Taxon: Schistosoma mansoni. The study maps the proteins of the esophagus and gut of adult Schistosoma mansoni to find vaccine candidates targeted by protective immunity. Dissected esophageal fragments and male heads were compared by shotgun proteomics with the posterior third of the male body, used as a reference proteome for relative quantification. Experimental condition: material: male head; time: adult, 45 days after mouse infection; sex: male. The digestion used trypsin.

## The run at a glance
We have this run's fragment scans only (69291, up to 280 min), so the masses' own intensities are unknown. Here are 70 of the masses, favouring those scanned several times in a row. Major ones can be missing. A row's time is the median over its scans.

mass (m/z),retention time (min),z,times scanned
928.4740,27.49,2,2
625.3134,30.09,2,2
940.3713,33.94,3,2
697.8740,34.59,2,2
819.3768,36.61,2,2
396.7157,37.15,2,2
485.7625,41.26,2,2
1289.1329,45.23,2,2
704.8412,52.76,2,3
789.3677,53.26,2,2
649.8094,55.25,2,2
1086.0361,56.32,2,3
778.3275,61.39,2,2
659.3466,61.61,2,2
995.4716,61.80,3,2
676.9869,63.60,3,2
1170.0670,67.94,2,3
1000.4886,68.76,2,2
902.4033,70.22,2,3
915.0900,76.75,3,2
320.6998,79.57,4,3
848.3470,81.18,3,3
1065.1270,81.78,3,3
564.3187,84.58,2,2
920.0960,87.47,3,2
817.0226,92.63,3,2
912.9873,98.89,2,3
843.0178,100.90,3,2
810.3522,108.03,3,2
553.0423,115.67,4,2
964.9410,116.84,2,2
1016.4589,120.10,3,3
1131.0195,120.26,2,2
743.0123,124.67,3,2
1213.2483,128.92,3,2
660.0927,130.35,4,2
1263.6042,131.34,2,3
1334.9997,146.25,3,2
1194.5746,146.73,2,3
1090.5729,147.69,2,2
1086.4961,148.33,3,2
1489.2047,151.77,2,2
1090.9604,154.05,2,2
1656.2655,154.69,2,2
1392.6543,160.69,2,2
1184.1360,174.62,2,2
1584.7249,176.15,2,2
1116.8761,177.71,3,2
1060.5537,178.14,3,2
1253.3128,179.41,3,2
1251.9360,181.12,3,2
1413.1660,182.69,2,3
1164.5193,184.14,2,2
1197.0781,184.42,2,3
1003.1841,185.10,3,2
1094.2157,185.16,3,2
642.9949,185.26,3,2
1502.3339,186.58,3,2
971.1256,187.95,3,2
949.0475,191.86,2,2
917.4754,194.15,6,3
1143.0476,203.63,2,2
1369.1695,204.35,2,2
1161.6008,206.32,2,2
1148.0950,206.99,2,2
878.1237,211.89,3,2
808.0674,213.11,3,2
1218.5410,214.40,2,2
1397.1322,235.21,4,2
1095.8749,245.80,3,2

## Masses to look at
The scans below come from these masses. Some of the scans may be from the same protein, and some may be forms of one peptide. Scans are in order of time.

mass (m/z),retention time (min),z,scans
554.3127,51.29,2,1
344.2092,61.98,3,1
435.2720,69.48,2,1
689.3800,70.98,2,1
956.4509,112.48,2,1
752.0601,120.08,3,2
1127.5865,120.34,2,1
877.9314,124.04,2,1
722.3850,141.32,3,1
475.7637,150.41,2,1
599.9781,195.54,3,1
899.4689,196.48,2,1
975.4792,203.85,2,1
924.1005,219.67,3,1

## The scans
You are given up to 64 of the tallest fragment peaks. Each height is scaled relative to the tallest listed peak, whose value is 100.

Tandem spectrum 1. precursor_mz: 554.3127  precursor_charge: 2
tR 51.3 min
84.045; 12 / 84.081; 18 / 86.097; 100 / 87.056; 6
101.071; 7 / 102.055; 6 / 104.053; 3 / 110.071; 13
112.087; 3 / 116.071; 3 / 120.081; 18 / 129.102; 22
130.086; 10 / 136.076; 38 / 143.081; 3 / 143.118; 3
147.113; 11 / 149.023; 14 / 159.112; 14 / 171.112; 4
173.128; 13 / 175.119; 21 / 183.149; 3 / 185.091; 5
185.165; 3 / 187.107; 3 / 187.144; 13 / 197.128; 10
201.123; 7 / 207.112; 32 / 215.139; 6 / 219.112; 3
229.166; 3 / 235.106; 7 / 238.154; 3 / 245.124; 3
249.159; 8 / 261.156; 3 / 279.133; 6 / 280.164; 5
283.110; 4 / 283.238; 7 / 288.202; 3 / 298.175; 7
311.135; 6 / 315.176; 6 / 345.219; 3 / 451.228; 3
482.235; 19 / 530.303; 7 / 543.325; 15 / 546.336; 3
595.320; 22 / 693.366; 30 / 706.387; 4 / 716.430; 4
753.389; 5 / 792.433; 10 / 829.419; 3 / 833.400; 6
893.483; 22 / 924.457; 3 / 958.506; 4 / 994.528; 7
Hits: {"ITTVYNQIR": "99%"}
Matched peaks:
84.045; 12 = imm. Q-17 / 84.081; 18 = ? / 86.097; 100 = imm. L/I / 87.056; 6 = imm. N
101.071; 7 = imm. Q / 102.055; 6 = ? / 104.053; 3 = ? / 110.071; 13 = ?
112.087; 3 = imm. R-17 / 116.071; 3 = ? / 120.081; 18 = ? / 129.102; 22 = ?
130.086; 10 = ? / 136.076; 38 = imm. Y / 143.081; 3 = ? / 143.118; 3 = ?
147.113; 11 = ? / 149.023; 14 = ? / 159.112; 14 = ? / 171.112; 4 = ?
173.128; 13 = int. TV-28 / 175.119; 21 = y1 / 183.149; 3 = ? / 185.091; 5 = ?
185.165; 3 = ? / 187.107; 3 = ? / 187.144; 13 = a2 / 197.128; 10 = b2-18
201.123; 7 = int. TV / 207.112; 32 = ? / 215.139; 6 = b2 / 219.112; 3 = ?
229.166; 3 = ? / 235.106; 7 = ? / 238.154; 3 = ? / 245.124; 3 = ?
249.159; 8 = ? / 261.156; 3 = ? / 279.133; 6 = ? / 280.164; 5 = ?
283.110; 4 = ? / 283.238; 7 = ? / 288.202; 3 = y2 / 298.175; 7 = b3-18
311.135; 6 = ? / 315.176; 6 = ? / 345.219; 3 = ? / 451.228; 3 = ?
482.235; 19 = ? / 530.303; 7 = y4 / 543.325; 15 = ? / 546.336; 3 = ?
595.320; 22 = ? / 693.366; 30 = y5 / 706.387; 4 = ? / 716.430; 4 = ?
753.389; 5 = ? / 792.433; 10 = y6 / 829.419; 3 = ? / 833.400; 6 = ?
893.483; 22 = y7 / 924.457; 3 = ? / 958.506; 4 = ? / 994.528; 7 = y8

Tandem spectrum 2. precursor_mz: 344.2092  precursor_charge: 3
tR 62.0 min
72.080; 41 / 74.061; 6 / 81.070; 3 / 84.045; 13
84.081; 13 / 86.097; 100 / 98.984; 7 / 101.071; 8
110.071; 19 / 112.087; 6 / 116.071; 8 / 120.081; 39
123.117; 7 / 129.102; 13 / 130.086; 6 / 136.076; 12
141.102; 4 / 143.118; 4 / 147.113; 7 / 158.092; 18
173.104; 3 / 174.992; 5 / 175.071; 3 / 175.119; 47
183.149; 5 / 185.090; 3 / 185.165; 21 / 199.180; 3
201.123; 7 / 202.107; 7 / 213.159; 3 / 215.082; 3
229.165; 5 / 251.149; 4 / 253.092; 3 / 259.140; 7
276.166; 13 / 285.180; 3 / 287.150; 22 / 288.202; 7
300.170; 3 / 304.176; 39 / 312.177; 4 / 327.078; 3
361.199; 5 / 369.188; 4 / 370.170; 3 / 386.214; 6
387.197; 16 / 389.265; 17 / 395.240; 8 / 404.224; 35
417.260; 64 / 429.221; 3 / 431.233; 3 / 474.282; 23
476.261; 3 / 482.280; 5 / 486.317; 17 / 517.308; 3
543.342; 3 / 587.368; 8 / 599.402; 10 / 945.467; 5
Hits: {"FRLPIQTR": "99%"}
Matched peaks:
72.080; 41 = ? / 74.061; 6 = imm. T / 81.070; 3 = ? / 84.045; 13 = imm. Q-17
84.081; 13 = ? / 86.097; 100 = imm. L/I / 98.984; 7 = ? / 101.071; 8 = imm. Q
110.071; 19 = ? / 112.087; 6 = imm. R-17 / 116.071; 8 = ? / 120.081; 39 = imm. F
123.117; 7 = ? / 129.102; 13 = ? / 130.086; 6 = ? / 136.076; 12 = ?
141.102; 4 = ? / 143.118; 4 = ? / 147.113; 7 = ? / 158.092; 18 = y1-17
173.104; 3 = ? / 174.992; 5 = ? / 175.071; 3 = ? / 175.119; 47 = y1
183.149; 5 = ? / 185.090; 3 = ? / 185.165; 21 = ? / 199.180; 3 = ?
201.123; 7 = ? / 202.107; 7 = ? / 213.159; 3 = ? / 215.082; 3 = ?
229.165; 5 = ? / 251.149; 4 = ? / 253.092; 3 = ? / 259.140; 7 = y2-17
276.166; 13 = y2 / 285.180; 3 = ? / 287.150; 22 = b2-17 / 288.202; 7 = ?
300.170; 3 = ? / 304.176; 39 = b2 / 312.177; 4 = ? / 327.078; 3 = ?
361.199; 5 = ? / 369.188; 4 = ? / 370.170; 3 = ? / 386.214; 6 = y3-18
387.197; 16 = y3-17 / 389.265; 17 = a3 / 395.240; 8 = ? / 404.224; 35 = y3
417.260; 64 = b3 / 429.221; 3 = ? / 431.233; 3 = ? / 474.282; 23 = ?
476.261; 3 = ? / 482.280; 5 = ? / 486.317; 17 = ? / 517.308; 3 = y4
543.342; 3 = ? / 587.368; 8 = ? / 599.402; 10 = ? / 945.467; 5 = ?

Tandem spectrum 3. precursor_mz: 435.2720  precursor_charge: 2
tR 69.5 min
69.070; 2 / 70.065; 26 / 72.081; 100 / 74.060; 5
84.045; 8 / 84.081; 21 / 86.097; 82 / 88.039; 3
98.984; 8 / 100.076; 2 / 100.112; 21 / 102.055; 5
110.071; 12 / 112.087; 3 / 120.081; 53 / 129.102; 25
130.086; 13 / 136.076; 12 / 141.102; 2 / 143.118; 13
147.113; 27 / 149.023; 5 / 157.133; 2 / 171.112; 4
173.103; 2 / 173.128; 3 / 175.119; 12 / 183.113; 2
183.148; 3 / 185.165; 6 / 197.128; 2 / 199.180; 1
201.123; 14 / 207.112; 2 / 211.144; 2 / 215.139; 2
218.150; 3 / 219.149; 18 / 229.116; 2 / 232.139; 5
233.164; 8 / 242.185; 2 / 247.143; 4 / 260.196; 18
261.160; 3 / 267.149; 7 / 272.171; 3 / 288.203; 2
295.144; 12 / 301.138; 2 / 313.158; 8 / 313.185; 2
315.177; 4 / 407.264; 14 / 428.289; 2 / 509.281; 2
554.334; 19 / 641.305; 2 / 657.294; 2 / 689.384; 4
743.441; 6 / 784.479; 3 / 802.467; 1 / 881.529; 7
Hits: none found

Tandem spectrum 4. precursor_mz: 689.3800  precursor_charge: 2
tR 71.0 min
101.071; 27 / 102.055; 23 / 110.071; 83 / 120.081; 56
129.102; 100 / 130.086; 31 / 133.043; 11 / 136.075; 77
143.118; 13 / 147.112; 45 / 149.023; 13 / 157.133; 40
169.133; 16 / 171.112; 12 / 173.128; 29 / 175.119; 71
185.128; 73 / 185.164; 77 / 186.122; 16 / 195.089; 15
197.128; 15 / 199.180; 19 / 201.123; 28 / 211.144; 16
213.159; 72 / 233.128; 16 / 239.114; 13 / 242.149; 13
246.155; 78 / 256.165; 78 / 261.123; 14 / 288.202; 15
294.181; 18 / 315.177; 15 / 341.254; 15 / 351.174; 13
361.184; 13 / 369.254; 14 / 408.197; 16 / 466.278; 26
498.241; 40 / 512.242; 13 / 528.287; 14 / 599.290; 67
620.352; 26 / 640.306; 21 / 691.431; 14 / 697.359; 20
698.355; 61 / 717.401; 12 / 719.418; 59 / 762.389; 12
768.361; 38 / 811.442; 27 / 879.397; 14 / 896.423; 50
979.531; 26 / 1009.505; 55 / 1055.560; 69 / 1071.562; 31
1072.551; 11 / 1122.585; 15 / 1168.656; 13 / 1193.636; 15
Hits: {"IAALLQQQYSSR": "99%"}
Matched peaks:
101.071; 27 = imm. Q / 102.055; 23 = ? / 110.071; 83 = ? / 120.081; 56 = ?
129.102; 100 = ? / 130.086; 31 = ? / 133.043; 11 = ? / 136.075; 77 = imm. Y
143.118; 13 = ? / 147.112; 45 = ? / 149.023; 13 = ? / 157.133; 40 = a2
169.133; 16 = ? / 171.112; 12 = ? / 173.128; 29 = ? / 175.119; 71 = y1
185.128; 73 = b2 / 185.164; 77 = ? / 186.122; 16 = ? / 195.089; 15 = ?
197.128; 15 = ? / 199.180; 19 = ? / 201.123; 28 = ? / 211.144; 16 = ?
213.159; 72 = ? / 233.128; 16 = ? / 239.114; 13 = ? / 242.149; 13 = ?
246.155; 78 = ? / 256.165; 78 = b3 / 261.123; 14 = ? / 288.202; 15 = ?
294.181; 18 = ? / 315.177; 15 = ? / 341.254; 15 = a4 / 351.174; 13 = ?
361.184; 13 = ? / 369.254; 14 = b4 / 408.197; 16 = ? / 466.278; 26 = ?
498.241; 40 = ? / 512.242; 13 = y4 / 528.287; 14 = ? / 599.290; 67 = ?
620.352; 26 = ? / 640.306; 21 = y5 / 691.431; 14 = ? / 697.359; 20 = ?
698.355; 61 = ? / 717.401; 12 = ? / 719.418; 59 = ? / 762.389; 12 = ?
768.361; 38 = y6 / 811.442; 27 = ? / 879.397; 14 = y7-17 / 896.423; 50 = y7
979.531; 26 = ? / 1009.505; 55 = y8 / 1055.560; 69 = ? / 1071.562; 31 = ?
1072.551; 11 = ? / 1122.585; 15 = y9 / 1168.656; 13 = ? / 1193.636; 15 = y10

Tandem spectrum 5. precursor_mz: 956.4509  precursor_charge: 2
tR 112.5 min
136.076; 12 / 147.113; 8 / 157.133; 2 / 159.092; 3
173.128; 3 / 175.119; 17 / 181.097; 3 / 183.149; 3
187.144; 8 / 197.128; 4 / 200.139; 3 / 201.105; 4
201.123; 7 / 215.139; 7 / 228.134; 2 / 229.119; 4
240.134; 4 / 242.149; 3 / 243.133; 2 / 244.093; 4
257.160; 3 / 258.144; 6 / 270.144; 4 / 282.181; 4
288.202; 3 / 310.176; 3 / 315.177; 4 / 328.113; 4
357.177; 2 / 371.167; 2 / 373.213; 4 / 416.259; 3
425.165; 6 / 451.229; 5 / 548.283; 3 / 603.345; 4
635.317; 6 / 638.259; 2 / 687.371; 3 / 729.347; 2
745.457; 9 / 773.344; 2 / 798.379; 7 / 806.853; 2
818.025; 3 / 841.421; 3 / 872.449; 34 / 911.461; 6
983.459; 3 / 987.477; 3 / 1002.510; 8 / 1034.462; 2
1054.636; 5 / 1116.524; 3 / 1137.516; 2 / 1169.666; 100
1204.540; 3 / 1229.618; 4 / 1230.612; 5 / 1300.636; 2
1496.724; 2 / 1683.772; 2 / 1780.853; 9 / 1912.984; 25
Hits: {"MPPDDSASTVIYSC[Carbamidomethyl]LQK": "90%"}
Matched peaks:
136.076; 12 = imm. Y / 147.113; 8 = y1 / 157.133; 2 = ? / 159.092; 3 = ?
173.128; 3 = ? / 175.119; 17 = ? / 181.097; 3 = ? / 183.149; 3 = ?
187.144; 8 = ? / 197.128; 4 = ? / 200.139; 3 = ? / 201.105; 4 = a2
201.123; 7 = ? / 215.139; 7 = ? / 228.134; 2 = ? / 229.119; 4 = ?
240.134; 4 = ? / 242.149; 3 = ? / 243.133; 2 = ? / 244.093; 4 = ?
257.160; 3 = y2-18 / 258.144; 6 = y2-17 / 270.144; 4 = ? / 282.181; 4 = ?
288.202; 3 = ? / 310.176; 3 = ? / 315.177; 4 = ? / 328.113; 4 = ?
357.177; 2 = ? / 371.167; 2 = ? / 373.213; 4 = ? / 416.259; 3 = ?
425.165; 6 = ? / 451.229; 5 = ? / 548.283; 3 = y4 / 603.345; 4 = ?
635.317; 6 = y5 / 638.259; 2 = ? / 687.371; 3 = ? / 729.347; 2 = ?
745.457; 9 = ? / 773.344; 2 = ? / 798.379; 7 = y6 / 806.853; 2 = ?
818.025; 3 = ? / 841.421; 3 = ? / 872.449; 34 = ? / 911.461; 6 = y7
983.459; 3 = ? / 987.477; 3 = ? / 1002.510; 8 = ? / 1034.462; 2 = ?
1054.636; 5 = ? / 1116.524; 3 = ? / 1137.516; 2 = ? / 1169.666; 100 = ?
1204.540; 3 = ? / 1229.618; 4 = ? / 1230.612; 5 = ? / 1300.636; 2 = ?
1496.724; 2 = ? / 1683.772; 2 = y15 / 1780.853; 9 = y16 / 1912.984; 25 = ?

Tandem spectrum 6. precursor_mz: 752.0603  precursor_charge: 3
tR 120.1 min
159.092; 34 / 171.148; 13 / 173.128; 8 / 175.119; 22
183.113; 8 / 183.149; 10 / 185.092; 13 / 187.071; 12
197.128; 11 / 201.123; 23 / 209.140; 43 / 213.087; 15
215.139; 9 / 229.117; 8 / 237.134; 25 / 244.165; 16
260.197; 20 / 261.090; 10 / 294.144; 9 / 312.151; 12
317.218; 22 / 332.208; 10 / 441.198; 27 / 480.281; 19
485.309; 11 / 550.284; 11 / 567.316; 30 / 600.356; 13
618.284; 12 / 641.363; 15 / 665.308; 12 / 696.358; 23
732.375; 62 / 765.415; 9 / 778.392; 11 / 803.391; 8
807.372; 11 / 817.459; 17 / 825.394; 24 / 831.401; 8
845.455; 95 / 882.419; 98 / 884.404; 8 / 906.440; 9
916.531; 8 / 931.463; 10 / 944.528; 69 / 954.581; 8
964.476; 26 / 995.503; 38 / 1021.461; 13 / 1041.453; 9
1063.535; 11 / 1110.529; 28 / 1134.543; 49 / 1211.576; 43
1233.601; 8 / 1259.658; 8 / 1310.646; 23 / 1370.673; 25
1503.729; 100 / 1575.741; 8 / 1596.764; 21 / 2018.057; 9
Hits: {"KVVSASC[Carbamidomethyl]IVVTDIGEESYGLK": "99%"}
Matched peaks:
159.092; 34 = ? / 171.148; 13 = ? / 173.128; 8 = int. VT-28 / 175.119; 22 = ?
183.113; 8 = int. VT-18 / 183.149; 10 = ? / 185.092; 13 = ? / 187.071; 12 = int. GE
197.128; 11 = ? / 201.123; 23 = int. VT / 209.140; 43 = ? / 213.087; 15 = ?
215.139; 9 = ? / 229.117; 8 = int. DI / 237.134; 25 = ? / 244.165; 16 = ?
260.197; 20 = y2 / 261.090; 10 = ? / 294.144; 9 = ? / 312.151; 12 = ?
317.218; 22 = y3 / 332.208; 10 = ? / 441.198; 27 = ? / 480.281; 19 = y4
485.309; 11 = b5 / 550.284; 11 = y5-17 / 567.316; 30 = y5 / 600.356; 13 = ?
618.284; 12 = ? / 641.363; 15 = ? / 665.308; 12 = ? / 696.358; 23 = y6
732.375; 62 = b7 / 765.415; 9 = ? / 778.392; 11 = ? / 803.391; 8 = ?
807.372; 11 = ? / 817.459; 17 = a8 / 825.394; 24 = y7 / 831.401; 8 = ?
845.455; 95 = b8 / 882.419; 98 = y8 / 884.404; 8 = ? / 906.440; 9 = ?
916.531; 8 = a9 / 931.463; 10 = ? / 944.528; 69 = b9 / 954.581; 8 = ?
964.476; 26 = y18^2+ / 995.503; 38 = y9 / 1021.461; 13 = ? / 1041.453; 9 = ?
1063.535; 11 = y20^2+ / 1110.529; 28 = y10 / 1134.543; 49 = ? / 1211.576; 43 = y11
1233.601; 8 = ? / 1259.658; 8 = b12 / 1310.646; 23 = y12 / 1370.673; 25 = ?
1503.729; 100 = ? / 1575.741; 8 = ? / 1596.764; 21 = ? / 2018.057; 9 = ?

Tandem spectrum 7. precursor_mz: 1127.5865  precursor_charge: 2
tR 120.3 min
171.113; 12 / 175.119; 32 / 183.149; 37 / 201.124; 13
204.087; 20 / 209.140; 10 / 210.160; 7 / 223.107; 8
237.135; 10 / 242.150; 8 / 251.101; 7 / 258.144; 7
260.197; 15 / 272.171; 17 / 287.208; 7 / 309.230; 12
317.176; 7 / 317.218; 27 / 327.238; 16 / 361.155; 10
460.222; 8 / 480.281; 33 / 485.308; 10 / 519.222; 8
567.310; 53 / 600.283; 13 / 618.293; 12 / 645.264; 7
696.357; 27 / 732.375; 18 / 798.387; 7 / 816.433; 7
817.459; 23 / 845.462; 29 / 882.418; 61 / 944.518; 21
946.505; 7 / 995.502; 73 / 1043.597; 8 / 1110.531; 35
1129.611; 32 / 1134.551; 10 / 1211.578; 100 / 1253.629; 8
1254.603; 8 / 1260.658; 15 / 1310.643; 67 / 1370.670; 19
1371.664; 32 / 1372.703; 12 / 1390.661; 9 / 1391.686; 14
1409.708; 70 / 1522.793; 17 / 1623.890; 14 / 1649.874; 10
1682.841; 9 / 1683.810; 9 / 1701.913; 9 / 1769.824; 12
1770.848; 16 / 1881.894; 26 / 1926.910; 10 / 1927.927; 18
The same neutral mass as scan 6, in a different charge state and at about the same time. Shared peaks include that scan's y4, y5, y6, y8, y9, y10, y11 and y12.
Hits: {"KVVSASC[Carbamidomethyl]IVVTDIGEESYGLK": "99%"}
Matched peaks:
171.113; 12 = int. IG / 175.119; 32 = ? / 183.149; 37 = ? / 201.124; 13 = int. VT
204.087; 20 = ? / 209.140; 10 = ? / 210.160; 7 = b2-18 / 223.107; 8 = int. SY-28
237.135; 10 = ? / 242.150; 8 = ? / 251.101; 7 = int. SY / 258.144; 7 = int. VSA
260.197; 15 = y2 / 272.171; 17 = ? / 287.208; 7 = ? / 309.230; 12 = b3-18
317.176; 7 = ? / 317.218; 27 = y3 / 327.238; 16 = b3 / 361.155; 10 = int. SC[Carbamidomethyl]I
460.222; 8 = int. SC[Carbamidomethyl]IV / 480.281; 33 = y4 / 485.308; 10 = b5 / 519.222; 8 = ?
567.310; 53 = y5 / 600.283; 13 = ? / 618.293; 12 = ? / 645.264; 7 = ?
696.357; 27 = y6 / 732.375; 18 = b7 / 798.387; 7 = ? / 816.433; 7 = ?
817.459; 23 = a8 / 845.462; 29 = b8 / 882.418; 61 = y8 / 944.518; 21 = b9
946.505; 7 = ? / 995.502; 73 = y9 / 1043.597; 8 = b10 / 1110.531; 35 = y10
1129.611; 32 = ? / 1134.551; 10 = ? / 1211.578; 100 = y11 / 1253.629; 8 = ?
1254.603; 8 = ? / 1260.658; 15 = ? / 1310.643; 67 = y12 / 1370.670; 19 = ?
1371.664; 32 = ? / 1372.703; 12 = ? / 1390.661; 9 = ? / 1391.686; 14 = ?
1409.708; 70 = y13 / 1522.793; 17 = y14 / 1623.890; 14 = ? / 1649.874; 10 = ?
1682.841; 9 = y15 / 1683.810; 9 = ? / 1701.913; 9 = ? / 1769.824; 12 = ?
1770.848; 16 = ? / 1881.894; 26 = ? / 1926.910; 10 = ? / 1927.927; 18 = y18

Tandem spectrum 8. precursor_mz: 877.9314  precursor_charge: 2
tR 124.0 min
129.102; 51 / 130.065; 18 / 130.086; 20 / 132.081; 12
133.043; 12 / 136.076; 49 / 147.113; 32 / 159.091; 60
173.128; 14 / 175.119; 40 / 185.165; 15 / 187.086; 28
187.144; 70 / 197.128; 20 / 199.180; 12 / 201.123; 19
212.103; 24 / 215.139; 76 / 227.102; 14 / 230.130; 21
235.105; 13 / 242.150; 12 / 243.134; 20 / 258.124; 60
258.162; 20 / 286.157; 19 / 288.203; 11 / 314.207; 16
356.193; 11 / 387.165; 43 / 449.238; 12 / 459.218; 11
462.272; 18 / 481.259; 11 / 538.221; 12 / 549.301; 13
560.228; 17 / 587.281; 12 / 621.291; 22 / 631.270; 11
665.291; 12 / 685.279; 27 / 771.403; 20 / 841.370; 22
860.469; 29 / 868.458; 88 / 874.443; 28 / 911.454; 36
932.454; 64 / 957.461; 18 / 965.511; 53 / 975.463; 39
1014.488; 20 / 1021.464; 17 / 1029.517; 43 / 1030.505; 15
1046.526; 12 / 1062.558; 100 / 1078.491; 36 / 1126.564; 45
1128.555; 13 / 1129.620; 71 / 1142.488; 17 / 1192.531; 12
Hits: {"AWELEPPPPEM[Oxidation]PAFK": "90%"}
Matched peaks:
129.102; 51 = y1-18 / 130.065; 18 = ? / 130.086; 20 = y1-17 / 132.081; 12 = ?
133.043; 12 = ? / 136.076; 49 = ? / 147.113; 32 = y1 / 159.091; 60 = imm. W
173.128; 14 = ? / 175.119; 40 = ? / 185.165; 15 = ? / 187.086; 28 = ?
187.144; 70 = ? / 197.128; 20 = ? / 199.180; 12 = ? / 201.123; 19 = ?
212.103; 24 = ? / 215.139; 76 = ? / 227.102; 14 = ? / 230.130; 21 = a2
235.105; 13 = ? / 242.150; 12 = ? / 243.134; 20 = ? / 258.124; 60 = b2
258.162; 20 = ? / 286.157; 19 = ? / 288.203; 11 = ? / 314.207; 16 = ?
356.193; 11 = ? / 387.165; 43 = b3 / 449.238; 12 = ? / 459.218; 11 = ?
462.272; 18 = y4 / 481.259; 11 = ? / 538.221; 12 = ? / 549.301; 13 = ?
560.228; 17 = ? / 587.281; 12 = ? / 621.291; 22 = ? / 631.270; 11 = ?
665.291; 12 = ? / 685.279; 27 = ? / 771.403; 20 = y7-64 / 841.370; 22 = ?
860.469; 29 = ? / 868.458; 88 = y8-64 / 874.443; 28 = ? / 911.454; 36 = ?
932.454; 64 = y8 / 957.461; 18 = ? / 965.511; 53 = y9-64 / 975.463; 39 = ?
1014.488; 20 = ? / 1021.464; 17 = ? / 1029.517; 43 = y9 / 1030.505; 15 = ?
1046.526; 12 = ? / 1062.558; 100 = y10-64 / 1078.491; 36 = ? / 1126.564; 45 = y10
1128.555; 13 = ? / 1129.620; 71 = ? / 1142.488; 17 = ? / 1192.531; 12 = ?

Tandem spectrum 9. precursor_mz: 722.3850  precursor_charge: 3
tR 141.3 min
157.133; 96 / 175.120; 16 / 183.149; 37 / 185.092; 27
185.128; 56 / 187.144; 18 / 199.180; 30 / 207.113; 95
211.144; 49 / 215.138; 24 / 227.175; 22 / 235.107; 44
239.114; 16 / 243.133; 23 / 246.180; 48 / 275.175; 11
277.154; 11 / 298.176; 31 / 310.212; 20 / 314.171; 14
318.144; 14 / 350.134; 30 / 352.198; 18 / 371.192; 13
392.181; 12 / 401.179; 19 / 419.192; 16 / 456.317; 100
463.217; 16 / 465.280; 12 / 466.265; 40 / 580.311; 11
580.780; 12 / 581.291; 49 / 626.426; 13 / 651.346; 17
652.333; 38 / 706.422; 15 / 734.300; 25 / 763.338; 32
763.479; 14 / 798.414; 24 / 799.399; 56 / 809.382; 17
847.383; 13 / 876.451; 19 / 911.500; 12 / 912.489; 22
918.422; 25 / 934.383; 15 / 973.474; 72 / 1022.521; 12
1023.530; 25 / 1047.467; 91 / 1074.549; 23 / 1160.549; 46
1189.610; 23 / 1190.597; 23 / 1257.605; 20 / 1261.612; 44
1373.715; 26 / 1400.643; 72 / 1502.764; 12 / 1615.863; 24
Hits: {"AYTTLIEALC[Carbamidomethyl]HEHGIPLVK": "99%"}
Matched peaks:
157.133; 96 = ? / 175.120; 16 = ? / 183.149; 37 = ? / 185.092; 27 = ?
185.128; 56 = ? / 187.144; 18 = ? / 199.180; 30 = ? / 207.113; 95 = a2
211.144; 49 = ? / 215.138; 24 = ? / 227.175; 22 = ? / 235.107; 44 = b2
239.114; 16 = ? / 243.133; 23 = ? / 246.180; 48 = y2 / 275.175; 11 = ?
277.154; 11 = ? / 298.176; 31 = ? / 310.212; 20 = int. PLV / 314.171; 14 = int. IEA
318.144; 14 = b3-18 / 350.134; 30 = ? / 352.198; 18 = ? / 371.192; 13 = ?
392.181; 12 = ? / 401.179; 19 = ? / 419.192; 16 = b4-18 / 456.317; 100 = y4
463.217; 16 = ? / 465.280; 12 = ? / 466.265; 40 = ? / 580.311; 11 = ?
580.780; 12 = ? / 581.291; 49 = ? / 626.426; 13 = y6 / 651.346; 17 = ?
652.333; 38 = ? / 706.422; 15 = ? / 734.300; 25 = ? / 763.338; 32 = ?
763.479; 14 = y7 / 798.414; 24 = ? / 799.399; 56 = ? / 809.382; 17 = ?
847.383; 13 = ? / 876.451; 19 = ? / 911.500; 12 = ? / 912.489; 22 = ?
918.422; 25 = ? / 934.383; 15 = ? / 973.474; 72 = ? / 1022.521; 12 = ?
1023.530; 25 = ? / 1047.467; 91 = ? / 1074.549; 23 = ? / 1160.549; 46 = ?
1189.610; 23 = y10 / 1190.597; 23 = ? / 1257.605; 20 = ? / 1261.612; 44 = ?
1373.715; 26 = y12 / 1400.643; 72 = ? / 1502.764; 12 = y13 / 1615.863; 24 = y14

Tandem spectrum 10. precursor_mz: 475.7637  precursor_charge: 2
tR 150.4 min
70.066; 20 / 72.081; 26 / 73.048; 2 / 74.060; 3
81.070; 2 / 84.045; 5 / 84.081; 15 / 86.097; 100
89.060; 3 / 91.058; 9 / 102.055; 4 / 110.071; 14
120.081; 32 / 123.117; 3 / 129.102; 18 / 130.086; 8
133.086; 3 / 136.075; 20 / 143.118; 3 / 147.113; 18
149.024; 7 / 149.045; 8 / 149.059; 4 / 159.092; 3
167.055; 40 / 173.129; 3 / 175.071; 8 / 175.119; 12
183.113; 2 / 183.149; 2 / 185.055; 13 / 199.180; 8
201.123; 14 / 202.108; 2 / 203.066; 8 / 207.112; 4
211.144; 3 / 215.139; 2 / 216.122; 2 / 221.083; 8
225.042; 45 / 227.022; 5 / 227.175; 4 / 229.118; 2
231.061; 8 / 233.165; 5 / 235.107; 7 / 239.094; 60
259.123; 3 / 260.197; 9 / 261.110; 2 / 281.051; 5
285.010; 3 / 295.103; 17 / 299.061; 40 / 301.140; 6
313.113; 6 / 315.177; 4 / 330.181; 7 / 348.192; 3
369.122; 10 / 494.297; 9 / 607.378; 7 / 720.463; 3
Hits: {"DDLLSFLK": "99%"}
Matched peaks:
70.066; 20 = ? / 72.081; 26 = ? / 73.048; 2 = ? / 74.060; 3 = ?
81.070; 2 = ? / 84.045; 5 = ? / 84.081; 15 = imm. K-17 / 86.097; 100 = imm. L/I
89.060; 3 = ? / 91.058; 9 = ? / 102.055; 4 = ? / 110.071; 14 = ?
120.081; 32 = imm. F / 123.117; 3 = ? / 129.102; 18 = y1-18 / 130.086; 8 = y1-17
133.086; 3 = ? / 136.075; 20 = ? / 143.118; 3 = ? / 147.113; 18 = y1
149.024; 7 = ? / 149.045; 8 = ? / 149.059; 4 = ? / 159.092; 3 = ?
167.055; 40 = ? / 173.129; 3 = ? / 175.071; 8 = ? / 175.119; 12 = ?
183.113; 2 = ? / 183.149; 2 = ? / 185.055; 13 = ? / 199.180; 8 = ?
201.123; 14 = ? / 202.108; 2 = ? / 203.066; 8 = a2 / 207.112; 4 = ?
211.144; 3 = ? / 215.139; 2 = ? / 216.122; 2 = ? / 221.083; 8 = ?
225.042; 45 = ? / 227.022; 5 = ? / 227.175; 4 = ? / 229.118; 2 = ?
231.061; 8 = b2 / 233.165; 5 = ? / 235.107; 7 = ? / 239.094; 60 = ?
259.123; 3 = ? / 260.197; 9 = y2 / 261.110; 2 = ? / 281.051; 5 = ?
285.010; 3 = ? / 295.103; 17 = ? / 299.061; 40 = ? / 301.140; 6 = ?
313.113; 6 = ? / 315.177; 4 = ? / 330.181; 7 = int. LSF-18 / 348.192; 3 = int. LSF
369.122; 10 = ? / 494.297; 9 = y4 / 607.378; 7 = y5 / 720.463; 3 = y6

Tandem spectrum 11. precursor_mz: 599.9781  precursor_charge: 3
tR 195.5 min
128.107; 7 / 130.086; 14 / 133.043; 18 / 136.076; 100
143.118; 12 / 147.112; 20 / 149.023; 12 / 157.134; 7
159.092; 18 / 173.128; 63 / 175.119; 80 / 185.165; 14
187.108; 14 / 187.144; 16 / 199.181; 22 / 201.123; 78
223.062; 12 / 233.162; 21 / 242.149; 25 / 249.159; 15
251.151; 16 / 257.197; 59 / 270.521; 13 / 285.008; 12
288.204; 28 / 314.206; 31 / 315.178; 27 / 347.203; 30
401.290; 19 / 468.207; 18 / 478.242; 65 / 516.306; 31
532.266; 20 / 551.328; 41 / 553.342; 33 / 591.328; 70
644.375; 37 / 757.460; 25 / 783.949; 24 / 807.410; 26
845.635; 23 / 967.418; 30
Hits: {"SLLLQYLC[Carbamidomethyl]SEIMATR": "99%"}
Matched peaks:
128.107; 7 = ? / 130.086; 14 = ? / 133.043; 18 = imm. C(cam) / 136.076; 100 = imm. Y
143.118; 12 = ? / 147.112; 20 = ? / 149.023; 12 = ? / 157.134; 7 = ?
159.092; 18 = ? / 173.128; 63 = a2 / 175.119; 80 = y1 / 185.165; 14 = ?
187.108; 14 = ? / 187.144; 16 = ? / 199.181; 22 = ? / 201.123; 78 = b2
223.062; 12 = ? / 233.162; 21 = ? / 242.149; 25 = int. LQ / 249.159; 15 = ?
251.151; 16 = ? / 257.197; 59 = ? / 270.521; 13 = ? / 285.008; 12 = ?
288.204; 28 = ? / 314.206; 31 = b3 / 315.178; 27 = ? / 347.203; 30 = y3
401.290; 19 = ? / 468.207; 18 = ? / 478.242; 65 = y4 / 516.306; 31 = ?
532.266; 20 = ? / 551.328; 41 = ? / 553.342; 33 = ? / 591.328; 70 = y5
644.375; 37 = ? / 757.460; 25 = ? / 783.949; 24 = ? / 807.410; 26 = y7
845.635; 23 = ? / 967.418; 30 = ?

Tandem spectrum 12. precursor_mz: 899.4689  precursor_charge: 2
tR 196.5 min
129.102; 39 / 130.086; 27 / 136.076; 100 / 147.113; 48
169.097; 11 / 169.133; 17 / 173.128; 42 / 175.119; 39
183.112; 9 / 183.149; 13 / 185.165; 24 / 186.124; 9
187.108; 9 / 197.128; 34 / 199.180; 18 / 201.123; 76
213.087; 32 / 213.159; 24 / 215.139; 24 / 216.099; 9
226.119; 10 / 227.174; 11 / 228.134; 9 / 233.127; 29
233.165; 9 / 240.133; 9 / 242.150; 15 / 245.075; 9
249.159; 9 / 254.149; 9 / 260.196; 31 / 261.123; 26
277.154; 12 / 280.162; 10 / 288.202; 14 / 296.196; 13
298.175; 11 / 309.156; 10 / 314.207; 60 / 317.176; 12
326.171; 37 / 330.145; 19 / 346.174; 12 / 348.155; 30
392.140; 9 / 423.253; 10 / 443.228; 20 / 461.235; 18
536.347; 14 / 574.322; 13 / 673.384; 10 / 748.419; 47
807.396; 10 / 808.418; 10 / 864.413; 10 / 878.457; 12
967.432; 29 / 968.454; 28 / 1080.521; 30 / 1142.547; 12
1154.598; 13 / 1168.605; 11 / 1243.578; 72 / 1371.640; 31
The same neutral mass as scan 11, at another charge. The peaks in common include scan 11's b2, b3, y1 and y7.
Hits: {"SLLLQYLC[Carbamidomethyl]SEIMATR": "99%"}
Matched peaks:
129.102; 39 = ? / 130.086; 27 = ? / 136.076; 100 = imm. Y / 147.113; 48 = ?
169.097; 11 = ? / 169.133; 17 = ? / 173.128; 42 = a2 / 175.119; 39 = y1
183.112; 9 = b2-18 / 183.149; 13 = ? / 185.165; 24 = ? / 186.124; 9 = ?
187.108; 9 = ? / 197.128; 34 = ? / 199.180; 18 = ? / 201.123; 76 = b2
213.087; 32 = ? / 213.159; 24 = ? / 215.139; 24 = ? / 216.099; 9 = ?
226.119; 10 = ? / 227.174; 11 = ? / 228.134; 9 = ? / 233.127; 29 = ?
233.165; 9 = ? / 240.133; 9 = ? / 242.150; 15 = ? / 245.075; 9 = ?
249.159; 9 = ? / 254.149; 9 = ? / 260.196; 31 = ? / 261.123; 26 = ?
277.154; 12 = ? / 280.162; 10 = ? / 288.202; 14 = ? / 296.196; 13 = b3-18
298.175; 11 = ? / 309.156; 10 = ? / 314.207; 60 = b3 / 317.176; 12 = ?
326.171; 37 = ? / 330.145; 19 = ? / 346.174; 12 = ? / 348.155; 30 = ?
392.140; 9 = ? / 423.253; 10 = ? / 443.228; 20 = ? / 461.235; 18 = ?
536.347; 14 = ? / 574.322; 13 = ? / 673.384; 10 = ? / 748.419; 47 = ?
807.396; 10 = y7 / 808.418; 10 = ? / 864.413; 10 = ? / 878.457; 12 = ?
967.432; 29 = y8 / 968.454; 28 = ? / 1080.521; 30 = y9 / 1142.547; 12 = ?
1154.598; 13 = ? / 1168.605; 11 = ? / 1243.578; 72 = y10 / 1371.640; 31 = y11

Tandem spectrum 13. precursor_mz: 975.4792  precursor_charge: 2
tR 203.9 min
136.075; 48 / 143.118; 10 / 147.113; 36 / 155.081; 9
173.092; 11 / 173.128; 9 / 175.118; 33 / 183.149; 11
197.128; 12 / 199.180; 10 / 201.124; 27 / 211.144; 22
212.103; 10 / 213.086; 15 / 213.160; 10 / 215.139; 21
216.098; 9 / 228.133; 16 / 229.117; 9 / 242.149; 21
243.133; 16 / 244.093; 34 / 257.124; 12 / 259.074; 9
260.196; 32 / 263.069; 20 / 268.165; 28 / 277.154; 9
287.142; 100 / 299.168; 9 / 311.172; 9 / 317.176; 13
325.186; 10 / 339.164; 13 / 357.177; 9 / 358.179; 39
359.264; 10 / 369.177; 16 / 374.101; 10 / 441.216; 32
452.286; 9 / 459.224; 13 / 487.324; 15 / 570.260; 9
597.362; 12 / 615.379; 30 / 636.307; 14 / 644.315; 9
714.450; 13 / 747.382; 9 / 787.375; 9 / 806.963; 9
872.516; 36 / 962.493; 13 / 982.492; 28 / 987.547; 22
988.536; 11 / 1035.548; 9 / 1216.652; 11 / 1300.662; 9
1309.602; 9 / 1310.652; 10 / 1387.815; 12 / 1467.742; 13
Hits: {"[Acetyl]-MLATEM[Oxidation]DLDSAVQQVLK": "99%"}
Matched peaks:
136.075; 48 = ? / 143.118; 10 = ? / 147.113; 36 = y1 / 155.081; 9 = ?
173.092; 11 = ? / 173.128; 9 = ? / 175.118; 33 = ? / 183.149; 11 = ?
197.128; 12 = ? / 199.180; 10 = ? / 201.124; 27 = ? / 211.144; 22 = ?
212.103; 10 = ? / 213.086; 15 = ? / 213.160; 10 = ? / 215.139; 21 = ?
216.098; 9 = ? / 228.133; 16 = ? / 229.117; 9 = ? / 242.149; 21 = ?
243.133; 16 = ? / 244.093; 34 = ? / 257.124; 12 = ? / 259.074; 9 = ?
260.196; 32 = y2 / 263.069; 20 = ? / 268.165; 28 = ? / 277.154; 9 = ?
287.142; 100 = b2 / 299.168; 9 = int. AVQ / 311.172; 9 = ? / 317.176; 13 = ?
325.186; 10 = ? / 339.164; 13 = ? / 357.177; 9 = ? / 358.179; 39 = b3
359.264; 10 = y3 / 369.177; 16 = ? / 374.101; 10 = ? / 441.216; 32 = b4-18
452.286; 9 = ? / 459.224; 13 = b4 / 487.324; 15 = y4 / 570.260; 9 = b5-18
597.362; 12 = ? / 615.379; 30 = y5 / 636.307; 14 = ? / 644.315; 9 = ?
714.450; 13 = y6 / 747.382; 9 = ? / 787.375; 9 = ? / 806.963; 9 = ?
872.516; 36 = y8 / 962.493; 13 = ? / 982.492; 28 = ? / 987.547; 22 = y9
988.536; 11 = ? / 1035.548; 9 = ? / 1216.652; 11 = ? / 1300.662; 9 = ?
1309.602; 9 = ? / 1310.652; 10 = ? / 1387.815; 12 = ? / 1467.742; 13 = ?

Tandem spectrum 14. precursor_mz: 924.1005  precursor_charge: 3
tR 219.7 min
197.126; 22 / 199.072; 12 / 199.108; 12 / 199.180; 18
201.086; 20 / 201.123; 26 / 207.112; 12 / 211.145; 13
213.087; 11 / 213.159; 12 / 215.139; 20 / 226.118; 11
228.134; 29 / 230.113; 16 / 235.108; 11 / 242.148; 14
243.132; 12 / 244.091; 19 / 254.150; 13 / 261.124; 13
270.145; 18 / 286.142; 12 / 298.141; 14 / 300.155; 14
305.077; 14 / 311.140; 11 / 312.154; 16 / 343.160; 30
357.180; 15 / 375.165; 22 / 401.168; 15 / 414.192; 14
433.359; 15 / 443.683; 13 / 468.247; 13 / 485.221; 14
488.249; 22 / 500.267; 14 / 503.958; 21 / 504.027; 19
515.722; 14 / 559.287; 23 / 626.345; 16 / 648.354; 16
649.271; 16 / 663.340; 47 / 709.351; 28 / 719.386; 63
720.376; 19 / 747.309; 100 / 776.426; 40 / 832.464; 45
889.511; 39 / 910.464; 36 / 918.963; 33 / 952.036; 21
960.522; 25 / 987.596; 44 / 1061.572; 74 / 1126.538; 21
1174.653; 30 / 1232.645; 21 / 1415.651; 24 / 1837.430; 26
Hits: no reliable match

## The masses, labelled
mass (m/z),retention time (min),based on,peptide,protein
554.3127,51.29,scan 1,ITTVYNQIR,Protein FAM98B (A0A5K4FBT7)
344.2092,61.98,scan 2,FRLPIQTR,40S ribosomal protein S12 (G4VAJ9)
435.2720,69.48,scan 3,unassigned,-
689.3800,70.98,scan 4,IAALLQQQYSSR,Protein FAM98B (A0A5K4FBT7)
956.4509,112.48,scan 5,MPPDDSASTVIYSC[Carbamidomethyl]LQK,Protein FAM98B (A0A5K4FBT7)
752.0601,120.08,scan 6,KVVSASC[Carbamidomethyl]IVVTDIGEESYGLK,40S ribosomal protein S12 (G4VAJ9)
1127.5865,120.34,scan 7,KVVSASC[Carbamidomethyl]IVVTDIGEESYGLK,40S ribosomal protein S12 (G4VAJ9)
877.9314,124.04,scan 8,AWELEPPPPEM[Oxidation]PAFK,Protein FAM98B (A0A5K4FBT7)
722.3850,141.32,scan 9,AYTTLIEALC[Carbamidomethyl]HEHGIPLVK,40S ribosomal protein S12 (G4VAJ9)
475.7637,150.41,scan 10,DDLLSFLK,Protein FAM98B (A0A5K4FBT7)
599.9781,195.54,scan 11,SLLLQYLC[Carbamidomethyl]SEIMATR,Protein FAM98B (A0A5K4FBT7)
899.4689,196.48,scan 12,SLLLQYLC[Carbamidomethyl]SEIMATR,Protein FAM98B (A0A5K4FBT7)
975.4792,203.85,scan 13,[Acetyl]-MLATEM[Oxidation]DLDSAVQQVLK,40S ribosomal protein S12 (G4VAJ9)
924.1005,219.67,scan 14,unassigned,-

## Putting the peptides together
- Scans 1, 4, 5, 8, 10, 11 and 12: 6 peptides of Protein FAM98B (A0A5K4FBT7). These scans cover residues 7-14, 99-113, 157-173, 208-219, 247-255 and 339-353 of its 500 residues.
- Scans 2, 6, 7, 9 and 13: 4 peptides of 40S ribosomal protein S12 (G4VAJ9). These scans cover residues 1-17, 54-72, 96-116 and 122-129 of its 131 residues.